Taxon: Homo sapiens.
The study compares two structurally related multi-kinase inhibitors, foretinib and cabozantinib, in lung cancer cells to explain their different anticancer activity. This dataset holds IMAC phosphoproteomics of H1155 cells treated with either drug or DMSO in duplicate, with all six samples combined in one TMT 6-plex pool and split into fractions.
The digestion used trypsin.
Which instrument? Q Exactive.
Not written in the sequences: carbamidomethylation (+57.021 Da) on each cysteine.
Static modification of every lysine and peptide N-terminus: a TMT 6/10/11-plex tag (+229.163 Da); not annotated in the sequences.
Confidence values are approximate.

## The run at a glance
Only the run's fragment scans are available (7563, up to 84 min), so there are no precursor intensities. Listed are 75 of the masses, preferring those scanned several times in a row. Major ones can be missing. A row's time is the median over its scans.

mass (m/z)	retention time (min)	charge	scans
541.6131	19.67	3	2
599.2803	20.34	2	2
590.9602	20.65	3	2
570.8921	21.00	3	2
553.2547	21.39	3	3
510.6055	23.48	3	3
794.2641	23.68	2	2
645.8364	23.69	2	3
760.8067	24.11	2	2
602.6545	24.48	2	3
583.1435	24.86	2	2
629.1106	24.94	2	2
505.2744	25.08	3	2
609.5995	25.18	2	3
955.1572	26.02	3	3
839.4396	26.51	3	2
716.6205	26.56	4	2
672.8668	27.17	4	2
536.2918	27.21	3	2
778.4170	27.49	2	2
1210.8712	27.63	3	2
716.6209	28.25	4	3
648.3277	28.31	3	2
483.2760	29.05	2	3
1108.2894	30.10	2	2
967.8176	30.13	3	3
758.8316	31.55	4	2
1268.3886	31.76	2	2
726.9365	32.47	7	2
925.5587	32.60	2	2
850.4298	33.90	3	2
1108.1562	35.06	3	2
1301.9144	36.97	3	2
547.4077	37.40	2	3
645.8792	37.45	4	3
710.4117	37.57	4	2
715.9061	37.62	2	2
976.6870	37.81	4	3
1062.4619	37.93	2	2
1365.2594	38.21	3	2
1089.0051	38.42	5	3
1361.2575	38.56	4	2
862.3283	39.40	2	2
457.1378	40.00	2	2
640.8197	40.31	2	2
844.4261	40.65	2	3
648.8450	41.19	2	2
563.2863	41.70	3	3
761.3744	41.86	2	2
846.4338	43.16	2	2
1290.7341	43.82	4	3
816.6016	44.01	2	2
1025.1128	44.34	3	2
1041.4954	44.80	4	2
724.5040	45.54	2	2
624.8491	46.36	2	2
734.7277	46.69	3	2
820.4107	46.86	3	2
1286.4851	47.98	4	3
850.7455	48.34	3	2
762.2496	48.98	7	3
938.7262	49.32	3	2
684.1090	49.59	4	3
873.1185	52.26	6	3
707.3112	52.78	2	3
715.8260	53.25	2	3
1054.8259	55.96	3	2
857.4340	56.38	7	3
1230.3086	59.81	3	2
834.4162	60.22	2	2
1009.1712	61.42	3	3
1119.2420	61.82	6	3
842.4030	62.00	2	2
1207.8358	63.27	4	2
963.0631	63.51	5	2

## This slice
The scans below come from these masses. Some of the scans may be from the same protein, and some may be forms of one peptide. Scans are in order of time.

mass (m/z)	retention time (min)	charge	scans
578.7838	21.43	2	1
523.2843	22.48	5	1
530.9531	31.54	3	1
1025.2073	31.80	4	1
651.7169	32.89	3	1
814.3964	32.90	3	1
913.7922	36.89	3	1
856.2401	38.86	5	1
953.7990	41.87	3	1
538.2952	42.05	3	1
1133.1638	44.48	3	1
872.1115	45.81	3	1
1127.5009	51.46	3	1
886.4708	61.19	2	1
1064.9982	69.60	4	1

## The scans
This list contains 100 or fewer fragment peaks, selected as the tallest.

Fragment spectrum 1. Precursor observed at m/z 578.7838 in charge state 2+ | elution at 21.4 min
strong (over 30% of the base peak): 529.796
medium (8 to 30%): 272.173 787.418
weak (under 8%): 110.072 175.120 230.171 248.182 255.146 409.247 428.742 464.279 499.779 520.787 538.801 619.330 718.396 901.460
Assignment: NTSSVS[Phospho]PR - 99%
Annotated peaks:
  175.120 y(1)
  272.173 y(2)
  619.330 b(4)
  718.396 b(5)
  255.146 y(2)-NH3
  787.418 b(6)-H3PO4
  529.796 p-H3PO4^2
  230.171 whole tag

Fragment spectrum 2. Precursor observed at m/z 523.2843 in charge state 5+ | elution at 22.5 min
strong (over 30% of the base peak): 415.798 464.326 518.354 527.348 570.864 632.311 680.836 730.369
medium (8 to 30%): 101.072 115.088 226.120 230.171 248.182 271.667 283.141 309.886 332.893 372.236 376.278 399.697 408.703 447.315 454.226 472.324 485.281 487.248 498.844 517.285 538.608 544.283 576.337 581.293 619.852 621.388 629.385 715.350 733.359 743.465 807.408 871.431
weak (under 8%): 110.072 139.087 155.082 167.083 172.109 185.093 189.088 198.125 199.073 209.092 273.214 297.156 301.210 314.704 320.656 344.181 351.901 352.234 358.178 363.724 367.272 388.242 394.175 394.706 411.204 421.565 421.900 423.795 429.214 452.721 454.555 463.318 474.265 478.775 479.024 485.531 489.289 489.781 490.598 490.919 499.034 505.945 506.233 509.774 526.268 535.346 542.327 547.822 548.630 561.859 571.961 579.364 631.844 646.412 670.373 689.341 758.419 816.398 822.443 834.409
Assignment: RSS[Phospho]PSARPPDVPGQQPQAAK - 75% / RS[Phospho]SPSARPPDVPGQQPQAAK - 20%
Too few site-determining ions to place the modification firmly.
Annotated peaks (top candidate):
  376.278 y(1)
  447.315 y(2)
  518.354 y(3)
  646.412 y(4)
  743.465 y(5)
  372.236 y(5)^2
  320.656 b(3)^2
  526.268 b(7)^2
  680.836 b(10)^2
  454.226 b(10)^3
  730.369 b(11)^2
  487.248 b(11)^3
  807.408 b(13)^2
  538.608 b(13)^3
  871.431 b(14)^2
  581.293 b(14)^3
  629.385 y(4)-NH3
  363.724 y(5)-NH3^2
  542.327 b(3)-H3PO4
  271.667 b(3)-H3PO4^2
  631.844 b(10)-H3PO4^2
  758.419 b(13)-H3PO4^2
  822.443 b(14)-H3PO4^2
  283.141 int. PGQ
  297.156 int. PQA
  411.204 int. PGQQ
  101.072 immonium Q
  230.171 whole tag

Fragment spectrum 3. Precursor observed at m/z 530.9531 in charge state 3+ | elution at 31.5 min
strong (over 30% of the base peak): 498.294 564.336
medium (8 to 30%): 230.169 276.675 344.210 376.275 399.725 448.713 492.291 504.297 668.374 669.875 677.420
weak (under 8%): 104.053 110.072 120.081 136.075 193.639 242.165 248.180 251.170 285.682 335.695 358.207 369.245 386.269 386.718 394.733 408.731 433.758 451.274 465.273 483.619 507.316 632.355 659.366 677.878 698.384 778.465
Assignment: RPS[Phospho]YTLGMK - 99%
Annotated peaks:
  376.275 y(1)
  507.316 y(2)
  564.336 y(3)
  677.420 y(4)
  778.465 y(5)
  386.269 b(1)
  193.639 b(1)^2
  242.165 b(2)^2
  276.675 b(3)-H3PO4^2
  358.207 b(4)-H3PO4^2
  408.731 b(5)-H3PO4^2
  448.713 b(5)-H2O^2
  465.273 b(6)-H3PO4^2
  498.294 p-H3PO4^3
  104.053 immonium M
  136.075 immonium Y
  230.169 whole tag

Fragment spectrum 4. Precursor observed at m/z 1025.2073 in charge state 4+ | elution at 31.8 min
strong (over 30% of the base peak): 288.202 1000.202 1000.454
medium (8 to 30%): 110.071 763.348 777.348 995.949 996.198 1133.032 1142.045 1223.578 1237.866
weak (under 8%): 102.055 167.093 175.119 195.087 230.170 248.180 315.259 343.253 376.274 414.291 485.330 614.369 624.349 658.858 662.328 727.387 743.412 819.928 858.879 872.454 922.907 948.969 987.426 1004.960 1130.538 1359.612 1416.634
Assignment: IAAEEEEENDGHYQEEEEGGAHS[Phospho]LKDVCDLR at M+1 - 99%
Annotated peaks:
  175.119 y(1)
  288.202 y(2)
  662.328 y(5)
  777.348 y(6)
  624.349 y(8)^2
  343.253 b(1)
  414.291 b(2)
  485.330 b(3)
  614.369 b(4)
  743.412 b(5)
  872.454 b(6)
  1130.538 b(8)
  1359.612 b(10)
  1416.634 b(11)
  858.879 b(13)^2
  922.907 b(14)^2
  987.426 b(15)^2
  658.858 y(9)-H3PO4^2
  727.387 y(10)-H3PO4^2
  819.928 y(13)-H3PO4^2
  948.969 y(15)-H3PO4^2
  1142.045 y(18)-H3PO4^2
  1223.578 y(19)-H3PO4^2
  315.259 a(1)
  1000.454 p-H3PO4^4
  167.093 int. GH-CO
  195.087 int. GH
  102.055 immonium E
  110.071 immonium H
  230.170 whole tag

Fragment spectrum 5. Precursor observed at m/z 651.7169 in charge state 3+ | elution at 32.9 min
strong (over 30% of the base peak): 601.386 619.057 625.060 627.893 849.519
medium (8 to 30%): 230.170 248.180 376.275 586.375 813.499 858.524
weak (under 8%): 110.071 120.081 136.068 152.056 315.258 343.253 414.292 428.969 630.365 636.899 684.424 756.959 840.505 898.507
Assignment: LASELAKT[Phospho]PQK - 99%
Annotated peaks:
  376.275 y(1)
  601.386 y(3)
  343.253 b(1)
  414.292 b(2)
  630.365 b(4)
  586.375 b(7)^2
  684.424 y(4)-H3PO4
  756.959 y(10)-H3PO4^2
  627.893 b(8)-H3PO4^2
  315.258 a(1)
  619.057 p-H3PO4^3
  230.170 whole tag

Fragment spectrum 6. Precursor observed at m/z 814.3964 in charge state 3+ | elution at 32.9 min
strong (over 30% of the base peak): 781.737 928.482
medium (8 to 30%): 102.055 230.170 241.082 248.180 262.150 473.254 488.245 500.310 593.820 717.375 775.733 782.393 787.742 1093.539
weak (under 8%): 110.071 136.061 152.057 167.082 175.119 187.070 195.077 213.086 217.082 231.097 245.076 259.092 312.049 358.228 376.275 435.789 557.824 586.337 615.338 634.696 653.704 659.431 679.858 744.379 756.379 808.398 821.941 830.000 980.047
Assignment: QDIMPEVDKQSGS[Phospho]PESR - 90% / QDIMPEVDKQS[Phospho]GSPESR - 10%
Too few site-determining ions to place the modification firmly.
Annotated peaks (top candidate):
  175.119 y(1)
  262.150 y(2)
  488.245 y(4)
  358.228 b(1)
  473.254 b(2)
  586.337 b(3)
  717.375 b(4)
  821.941 b(10)^2
  593.820 y(9)-H3PO4^2
  928.482 b(13)-H3PO4^2
  781.737 p-H3PO4^3
  808.398 p-H2O^3
  217.082 int. ES
  102.055 immonium E
  230.170 whole tag

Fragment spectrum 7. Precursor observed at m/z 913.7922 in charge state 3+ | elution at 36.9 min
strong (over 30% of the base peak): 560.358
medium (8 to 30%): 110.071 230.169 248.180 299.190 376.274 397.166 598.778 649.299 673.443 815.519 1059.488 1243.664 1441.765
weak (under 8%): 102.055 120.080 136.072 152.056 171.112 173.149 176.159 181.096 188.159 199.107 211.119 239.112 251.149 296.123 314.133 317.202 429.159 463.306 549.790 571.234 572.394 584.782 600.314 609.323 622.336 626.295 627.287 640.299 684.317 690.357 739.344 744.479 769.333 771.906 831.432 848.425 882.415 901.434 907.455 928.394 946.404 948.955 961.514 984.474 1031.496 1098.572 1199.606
Assignment: S[Phospho]PSTTYLHTPTPSEDAAIPSK at M+1 - 95%
Annotated peaks:
  376.274 y(1)
  463.306 y(2)
  560.358 y(3)
  673.443 y(4)
  744.479 y(5)
  815.519 y(6)
  1243.664 y(10)
  622.336 y(10)^2
  1441.765 y(12)
  771.906 y(13)^2
  397.166 b(1)
  946.404 b(6)
  1059.488 b(7)
  598.778 b(8)^2
  649.299 b(9)^2
  831.432 y(14)-H2O^2
  848.425 b(6)-H3PO4
  928.394 b(6)-H2O
  961.514 b(7)-H3PO4
  1098.572 b(8)-H3PO4
  549.790 b(8)-H3PO4^2
  1199.606 b(9)-H3PO4
  600.314 b(9)-H3PO4^2
  640.299 b(9)-H2O^2
  739.344 b(11)-H2O^2
  948.955 b(16)-H3PO4^2
  984.474 b(17)-H3PO4^2
  1031.496 a(7)
  907.455 p-H2O^3
  171.112 int. TP-CO
  181.096 int. TP-H2O
  199.107 int. TP
  211.119 int. HT-CO
  239.112 int. HT
  251.149 int. LH
  296.123 int. PSE-H2O
  314.133 int. PSE
  429.159 int. PSED
  571.234 int. PSEDAA
  102.055 immonium E
  110.071 immonium H
  230.169 whole tag

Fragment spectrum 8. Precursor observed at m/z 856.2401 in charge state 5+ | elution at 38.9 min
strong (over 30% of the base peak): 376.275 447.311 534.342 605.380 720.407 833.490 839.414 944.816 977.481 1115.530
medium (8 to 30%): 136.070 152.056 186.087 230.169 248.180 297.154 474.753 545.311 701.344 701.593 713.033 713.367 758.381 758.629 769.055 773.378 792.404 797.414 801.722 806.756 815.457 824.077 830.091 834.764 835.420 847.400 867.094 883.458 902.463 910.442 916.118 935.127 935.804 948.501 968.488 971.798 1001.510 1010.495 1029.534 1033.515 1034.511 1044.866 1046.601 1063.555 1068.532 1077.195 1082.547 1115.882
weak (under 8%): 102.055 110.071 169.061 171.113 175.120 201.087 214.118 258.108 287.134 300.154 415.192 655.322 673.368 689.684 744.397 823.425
Assignment: SLDGAAAVDSADRS[Phospho]PRPTSAPAITQGQVAEGGVLDASAK at M+2 - 30% / SLDGAAAVDSADRSPRPTS[Phospho]APAITQGQVAEGGVLDASAK at M+2 - 25% / SLDGAAAVDS[Phospho]ADRSPRPTSAPAITQGQVAEGGVLDASAK at M+2 - 15% / SLDGAAAVDSADRSPRPT[Phospho]SAPAITQGQVAEGGVLDASAK at M+2 - 10%
Too few site-determining ions to place the modification firmly.
Annotated peaks (top candidate):
  376.275 y(1)
  447.311 y(2)
  534.342 y(3)
  605.380 y(4)
  720.407 y(5)
  833.490 y(6)
  1046.601 y(9)
  545.311 b(3)
  673.368 b(5)
  1029.534 b(9)
  801.722 b(22)^3
  839.414 b(23)^3
  977.481 b(27)^3
  1010.495 b(28)^3
  1077.195 b(30)^3
  1033.515 b(19)-H3PO4^2
  171.113 int. AV
  186.087 int. QG
  201.087 int. AE
  214.118 int. AAA
  258.108 int. AEG
  287.134 int. TQG
  300.154 int. VAE
  415.192 int. TQGQ
  102.055 immonium E
  230.169 whole tag

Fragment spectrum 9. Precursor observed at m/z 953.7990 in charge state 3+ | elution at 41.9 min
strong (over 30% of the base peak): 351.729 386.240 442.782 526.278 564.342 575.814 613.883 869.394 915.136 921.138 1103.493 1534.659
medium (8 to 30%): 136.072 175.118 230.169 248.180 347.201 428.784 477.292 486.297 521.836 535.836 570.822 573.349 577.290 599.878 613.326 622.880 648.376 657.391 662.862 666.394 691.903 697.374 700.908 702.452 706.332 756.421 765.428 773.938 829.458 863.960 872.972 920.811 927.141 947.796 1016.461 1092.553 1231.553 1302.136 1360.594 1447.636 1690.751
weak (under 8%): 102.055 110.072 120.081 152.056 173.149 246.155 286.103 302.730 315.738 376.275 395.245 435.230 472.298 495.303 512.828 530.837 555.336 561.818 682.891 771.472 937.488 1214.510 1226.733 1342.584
Assignment: KDS[Phospho]LSVGVSSEQSFYETETAR at M+1 - 98%
Annotated peaks:
  175.118 y(1)
  246.155 y(2)
  347.201 y(3)
  577.290 y(5)
  706.332 y(6)
  869.394 y(7)
  1016.461 y(8)
  1103.493 y(9)
  1231.553 y(10)
  1360.594 y(11)
  1447.636 y(12)
  1534.659 y(13)
  1690.751 y(15)
  702.452 b(2)
  351.729 b(2)^2
  435.230 b(3)^2
  613.326 b(7)^2
  662.862 b(8)^2
  1342.584 y(11)-H2O
  771.472 b(3)-H3PO4
  386.240 b(3)-H3PO4^2
  442.782 b(4)-H3PO4^2
  486.297 b(5)-H3PO4^2
  526.278 b(5)-H2O^2
  535.836 b(6)-H3PO4^2
  575.814 b(6)-H2O^2
  564.342 b(7)-H3PO4^2
  1226.733 b(8)-H3PO4
  613.883 b(8)-H3PO4^2
  657.391 b(9)-H3PO4^2
  697.374 b(9)-H2O^2
  700.908 b(10)-H3PO4^2
  765.428 b(11)-H3PO4^2
  829.458 b(12)-H3PO4^2
  872.972 b(13)-H3PO4^2
  1092.553 b(16)-H3PO4^2
  920.811 p-H3PO4^3
  947.796 p-NH3^3
  102.055 immonium E
  120.081 immonium F
  230.169 whole tag
  921.138 p-H3PO4^3+i

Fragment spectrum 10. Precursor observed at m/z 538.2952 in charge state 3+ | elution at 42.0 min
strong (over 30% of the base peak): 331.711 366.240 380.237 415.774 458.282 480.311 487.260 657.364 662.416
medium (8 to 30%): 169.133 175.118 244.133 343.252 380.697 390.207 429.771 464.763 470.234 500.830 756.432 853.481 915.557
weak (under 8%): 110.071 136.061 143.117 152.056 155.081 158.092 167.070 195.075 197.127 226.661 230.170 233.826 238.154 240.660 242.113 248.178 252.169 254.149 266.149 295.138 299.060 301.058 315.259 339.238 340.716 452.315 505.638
Assignment: LHLS[Phospho]PVGIPGSAR - 99%
Annotated peaks:
  175.118 y(1)
  390.207 y(4)
  487.260 y(5)
  244.133 y(5)^2
  657.364 y(7)
  756.432 y(8)
  853.481 y(9)
  343.252 b(1)
  480.311 b(2)
  240.660 b(2)^2
  380.697 b(4)^2
  158.092 y(1)-NH3
  470.234 y(5)-NH3
  662.416 b(4)-H3PO4
  331.711 b(4)-H3PO4^2
  380.237 b(5)-H3PO4^2
  429.771 b(6)-H3PO4^2
  915.557 b(7)-H3PO4
  458.282 b(7)-H3PO4^2
  315.259 a(1)
  452.315 a(2)
  505.638 p-H3PO4^3
  155.081 int. PG
  169.133 int. PV-CO
  197.127 int. PV
  242.113 int. PGS
  254.149 int. PVG
  110.071 immonium H
  230.170 whole tag

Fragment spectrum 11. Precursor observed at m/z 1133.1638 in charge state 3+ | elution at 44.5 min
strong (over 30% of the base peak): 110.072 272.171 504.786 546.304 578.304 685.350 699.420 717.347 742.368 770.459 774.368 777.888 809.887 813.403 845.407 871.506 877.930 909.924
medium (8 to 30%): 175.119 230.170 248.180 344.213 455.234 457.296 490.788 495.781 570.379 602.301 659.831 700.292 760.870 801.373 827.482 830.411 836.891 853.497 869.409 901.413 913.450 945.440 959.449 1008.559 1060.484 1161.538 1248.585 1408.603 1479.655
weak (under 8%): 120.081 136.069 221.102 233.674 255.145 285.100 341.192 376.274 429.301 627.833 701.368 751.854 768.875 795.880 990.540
Assignment: NIIEATHM[Oxidation]YDNAAEACSTTEEVFNS[Phospho]PR at M+2 - 99%
Annotated peaks:
  175.119 y(1)
  272.171 y(2)
  344.213 b(1)
  457.296 b(2)
  570.379 b(3)
  699.420 b(4)
  770.459 b(5)
  871.506 b(6)
  1008.559 b(7)
  504.786 b(7)^2
  578.304 b(8)^2
  659.831 b(9)^2
  717.347 b(10)^2
  774.368 b(11)^2
  809.887 b(12)^2
  845.407 b(13)^2
  909.924 b(14)^2
  945.440 b(15)^2
  255.145 y(2)-NH3
  341.192 y(3)-H3PO4
  455.234 y(4)-H3PO4
  602.301 y(5)-H3PO4
  701.368 y(6)-H3PO4
  830.411 y(7)-H3PO4
  959.449 y(8)-H3PO4
  1248.585 y(11)-H3PO4
  1408.603 y(12)-H3PO4
  1479.655 y(13)-H3PO4
  853.497 b(6)-H2O
  495.781 b(7)-H2O^2
  801.373 b(12)-NH3^2
  836.891 b(13)-NH3^2
  901.413 b(14)-NH3^2
  429.301 a(2)
  285.100 int. HM[Oxidation]
  110.072 immonium H
  120.081 immonium F
  230.170 whole tag

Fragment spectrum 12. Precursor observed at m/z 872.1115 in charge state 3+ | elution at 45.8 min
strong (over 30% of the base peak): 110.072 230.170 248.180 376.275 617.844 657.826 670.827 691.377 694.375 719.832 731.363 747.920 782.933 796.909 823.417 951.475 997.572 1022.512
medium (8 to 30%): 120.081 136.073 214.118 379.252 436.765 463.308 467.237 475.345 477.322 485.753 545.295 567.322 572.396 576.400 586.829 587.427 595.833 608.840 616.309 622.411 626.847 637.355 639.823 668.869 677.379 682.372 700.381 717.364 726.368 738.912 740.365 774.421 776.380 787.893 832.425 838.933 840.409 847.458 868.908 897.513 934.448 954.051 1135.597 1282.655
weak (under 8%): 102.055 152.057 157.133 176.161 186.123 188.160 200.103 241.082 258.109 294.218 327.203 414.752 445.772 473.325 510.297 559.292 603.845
Assignment: KTS[Phospho]DFNTFLAQEGCTK - 90% / KT[Phospho]SDFNTFLAQEGCTK - 10%
Too few site-determining ions to place the modification firmly.
Annotated peaks (top candidate):
  376.275 y(1)
  477.322 y(2)
  637.355 y(3)
  694.375 y(4)
  823.417 y(5)
  951.475 y(6)
  1022.512 y(7)
  1135.597 y(8)
  1282.655 y(9)
  587.427 b(1)
  294.218 b(1)^2
  485.753 b(4)^2
  559.292 b(5)^2
  616.309 b(6)^2
  740.365 b(8)^2
  796.909 b(9)^2
  832.425 b(10)^2
  934.448 y(6)-NH3
  467.237 y(6)-H2O^2
  379.252 b(3)-H3PO4^2
  436.765 b(4)-H3PO4^2
  510.297 b(5)-H3PO4^2
  567.322 b(6)-H3PO4^2
  617.844 b(7)-H3PO4^2
  657.826 b(7)-H2O^2
  691.377 b(8)-H3PO4^2
  731.363 b(8)-H2O^2
  747.920 b(9)-H3PO4^2
  200.103 int. AQ
  258.109 int. QE
  102.055 immonium E
  120.081 immonium F
  230.170 whole tag

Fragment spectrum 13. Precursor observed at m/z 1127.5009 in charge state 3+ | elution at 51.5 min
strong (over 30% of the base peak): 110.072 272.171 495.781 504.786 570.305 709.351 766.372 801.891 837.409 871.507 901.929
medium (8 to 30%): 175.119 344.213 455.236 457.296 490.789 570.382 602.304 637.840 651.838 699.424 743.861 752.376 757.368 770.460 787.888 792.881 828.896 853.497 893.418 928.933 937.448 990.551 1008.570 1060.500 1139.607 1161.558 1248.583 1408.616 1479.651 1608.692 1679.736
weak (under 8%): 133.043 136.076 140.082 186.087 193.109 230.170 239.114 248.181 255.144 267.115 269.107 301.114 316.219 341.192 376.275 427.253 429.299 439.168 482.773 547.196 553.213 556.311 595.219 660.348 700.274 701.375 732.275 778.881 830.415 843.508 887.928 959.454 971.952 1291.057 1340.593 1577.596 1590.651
Assignment: NIIEATHMYDNAAEACSTTEEVFNS[Phospho]PR at M+1 - 99%
Annotated peaks:
  175.119 y(1)
  272.171 y(2)
  439.168 y(3)
  553.213 y(4)
  700.274 y(5)
  344.213 b(1)
  457.296 b(2)
  570.382 b(3)
  699.424 b(4)
  770.460 b(5)
  871.507 b(6)
  1008.570 b(7)
  504.786 b(7)^2
  1139.607 b(8)
  570.305 b(8)^2
  651.838 b(9)^2
  709.351 b(10)^2
  766.372 b(11)^2
  801.891 b(12)^2
  837.409 b(13)^2
  901.929 b(14)^2
  937.448 b(15)^2
  1291.057 b(21)^2
  1340.593 b(22)^2
  255.144 y(2)-NH3
  341.192 y(3)-H3PO4
  455.236 y(4)-H3PO4
  602.304 y(5)-H3PO4
  701.375 y(6)-H3PO4
  830.415 y(7)-H3PO4
  959.454 y(8)-H3PO4
  1060.500 y(9)-H3PO4
  1161.558 y(10)-H3PO4
  1248.583 y(11)-H3PO4
  1408.616 y(12)-H3PO4
  1479.651 y(13)-H3PO4
  1608.692 y(14)-H3PO4
  1679.736 y(15)-H3PO4
  853.497 b(6)-H2O
  990.551 b(7)-H2O
  495.781 b(7)-H2O^2
  757.368 b(11)-H2O^2
  792.881 b(12)-H2O^2
  828.896 b(13)-NH3^2
  893.418 b(14)-NH3^2
  928.933 b(15)-NH3^2
  316.219 a(1)
  429.299 a(2)
  843.508 a(6)
  186.087 int. NA
  239.114 int. TH
  269.107 int. HM
  301.114 int. DNA
  427.253 int. IIEA
  547.196 int. HMYD
  110.072 immonium H
  133.043 immonium C(cam)
  136.076 immonium Y
  230.170 whole tag

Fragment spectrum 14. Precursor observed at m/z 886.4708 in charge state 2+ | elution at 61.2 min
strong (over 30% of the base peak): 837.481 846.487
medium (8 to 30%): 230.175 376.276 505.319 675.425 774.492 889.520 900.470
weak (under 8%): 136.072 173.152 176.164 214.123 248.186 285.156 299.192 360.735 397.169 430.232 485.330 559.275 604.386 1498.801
Assignment: S[Phospho]MELIDVAVEK - 99%
Annotated peaks:
  376.276 y(1)
  505.319 y(2)
  604.386 y(3)
  675.425 y(4)
  774.492 y(5)
  889.520 y(6)
  397.169 b(1)
  430.232 b(2)-H3PO4
  559.275 b(3)-H3PO4
  900.470 b(6)-H3PO4
  837.481 p-H3PO4^2

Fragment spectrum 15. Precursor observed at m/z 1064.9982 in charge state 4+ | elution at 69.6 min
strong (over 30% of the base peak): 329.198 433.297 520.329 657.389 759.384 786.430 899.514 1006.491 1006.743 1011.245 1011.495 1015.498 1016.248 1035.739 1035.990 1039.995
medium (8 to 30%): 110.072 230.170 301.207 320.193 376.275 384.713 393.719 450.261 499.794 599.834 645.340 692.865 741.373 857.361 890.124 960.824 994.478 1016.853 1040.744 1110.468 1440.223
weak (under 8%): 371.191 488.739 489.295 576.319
Assignment: ATSSS[Phospho]NPSS[Phospho]PAPDWYKDFVTDADAEVLEHSGK at M+1 - 65% / ATSSS[Phospho]NPS[Phospho]SPAPDWYKDFVTDADAEVLEHSGK at M+1 - 25%
Too few site-determining ions to place the modification firmly.
Annotated peaks (top candidate):
  376.275 y(1)
  433.297 y(2)
  520.329 y(3)
  657.389 y(4)
  329.198 y(4)^2
  786.430 y(5)
  393.719 y(5)^2
  899.514 y(6)
  450.261 y(6)^2
  499.794 y(7)^2
  599.834 y(9)^2
  692.865 y(11)^2
  890.124 y(19)^3
  960.824 y(21)^3
  1016.853 y(23)^3
  301.207 b(1)
  576.319 b(4)
  857.361 b(6)
  320.193 y(4)-H2O^2
  384.713 y(5)-H2O^2
  741.373 y(12)-H2O^2
  645.340 b(5)-H3PO4
  759.384 b(6)-H3PO4
  1110.468 b(9)-H3PO4
  110.072 immonium H
  230.170 whole tag

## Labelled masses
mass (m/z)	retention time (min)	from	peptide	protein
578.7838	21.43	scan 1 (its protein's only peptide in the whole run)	NTSSVS[Phospho]PR	EBF3 (rests on one peptide)
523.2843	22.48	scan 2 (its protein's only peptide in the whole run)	RSS[Phospho]PSARPPDVPGQQPQAAK (site uncertain)	ZFP91 (rests on one peptide)
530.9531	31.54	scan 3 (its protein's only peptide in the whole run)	RPS[Phospho]YTLGMK	SIPA1L1 (rests on one peptide)
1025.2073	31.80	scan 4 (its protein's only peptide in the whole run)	IAAEEEEENDGHYQEEEEGGAHS[Phospho]LKDVCDLR at M+1	ATG2B (rests on one peptide)
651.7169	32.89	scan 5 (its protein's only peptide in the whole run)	LASELAKT[Phospho]PQK	ORC2 (rests on one peptide)
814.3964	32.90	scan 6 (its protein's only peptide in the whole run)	QDIMPEVDKQSGS[Phospho]PESR (site uncertain)	NCOA7 (rests on one peptide)
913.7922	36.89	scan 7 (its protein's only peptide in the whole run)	S[Phospho]PSTTYLHTPTPSEDAAIPSK at M+1	CHAF1A (rests on one peptide)
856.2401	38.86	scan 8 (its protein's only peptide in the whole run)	SLDGAAAVDSADRS[Phospho]PRPTSAPAITQGQVAEGGVLDASAK at M+2 (site uncertain)	EPB41 (rests on one peptide)
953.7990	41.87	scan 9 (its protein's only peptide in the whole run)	KDS[Phospho]LSVGVSSEQSFYETETAR at M+1	ATG2B (rests on one peptide)
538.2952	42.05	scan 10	LHLS[Phospho]PVGIPGSAR	PLEKHG2
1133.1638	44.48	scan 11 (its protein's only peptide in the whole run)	NIIEATHM[Oxidation]YDNAAEACSTTEEVFNS[Phospho]PR at M+2	ARHGAP35 (rests on one peptide)
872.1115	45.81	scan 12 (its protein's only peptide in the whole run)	KTS[Phospho]DFNTFLAQEGCTK (site uncertain)	CHORDC1 (rests on one peptide)
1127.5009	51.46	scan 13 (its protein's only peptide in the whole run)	NIIEATHMYDNAAEACSTTEEVFNS[Phospho]PR at M+1	ARHGAP35 (rests on one peptide)
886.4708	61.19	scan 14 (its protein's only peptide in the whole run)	S[Phospho]MELIDVAVEK	KCNB2 (rests on one peptide)
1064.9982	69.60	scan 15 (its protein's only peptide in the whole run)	ATSSS[Phospho]NPSS[Phospho]PAPDWYKDFVTDADAEVLEHSGK at M+1 (site uncertain)	ATRX (rests on one peptide)

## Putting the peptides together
- Scans 4 and 9: 2 peptides of Autophagy-related protein 2 homolog B (ATG2B, Q96BY7). These scans cover residues 377-397 and 864-894 of its 2078 residues.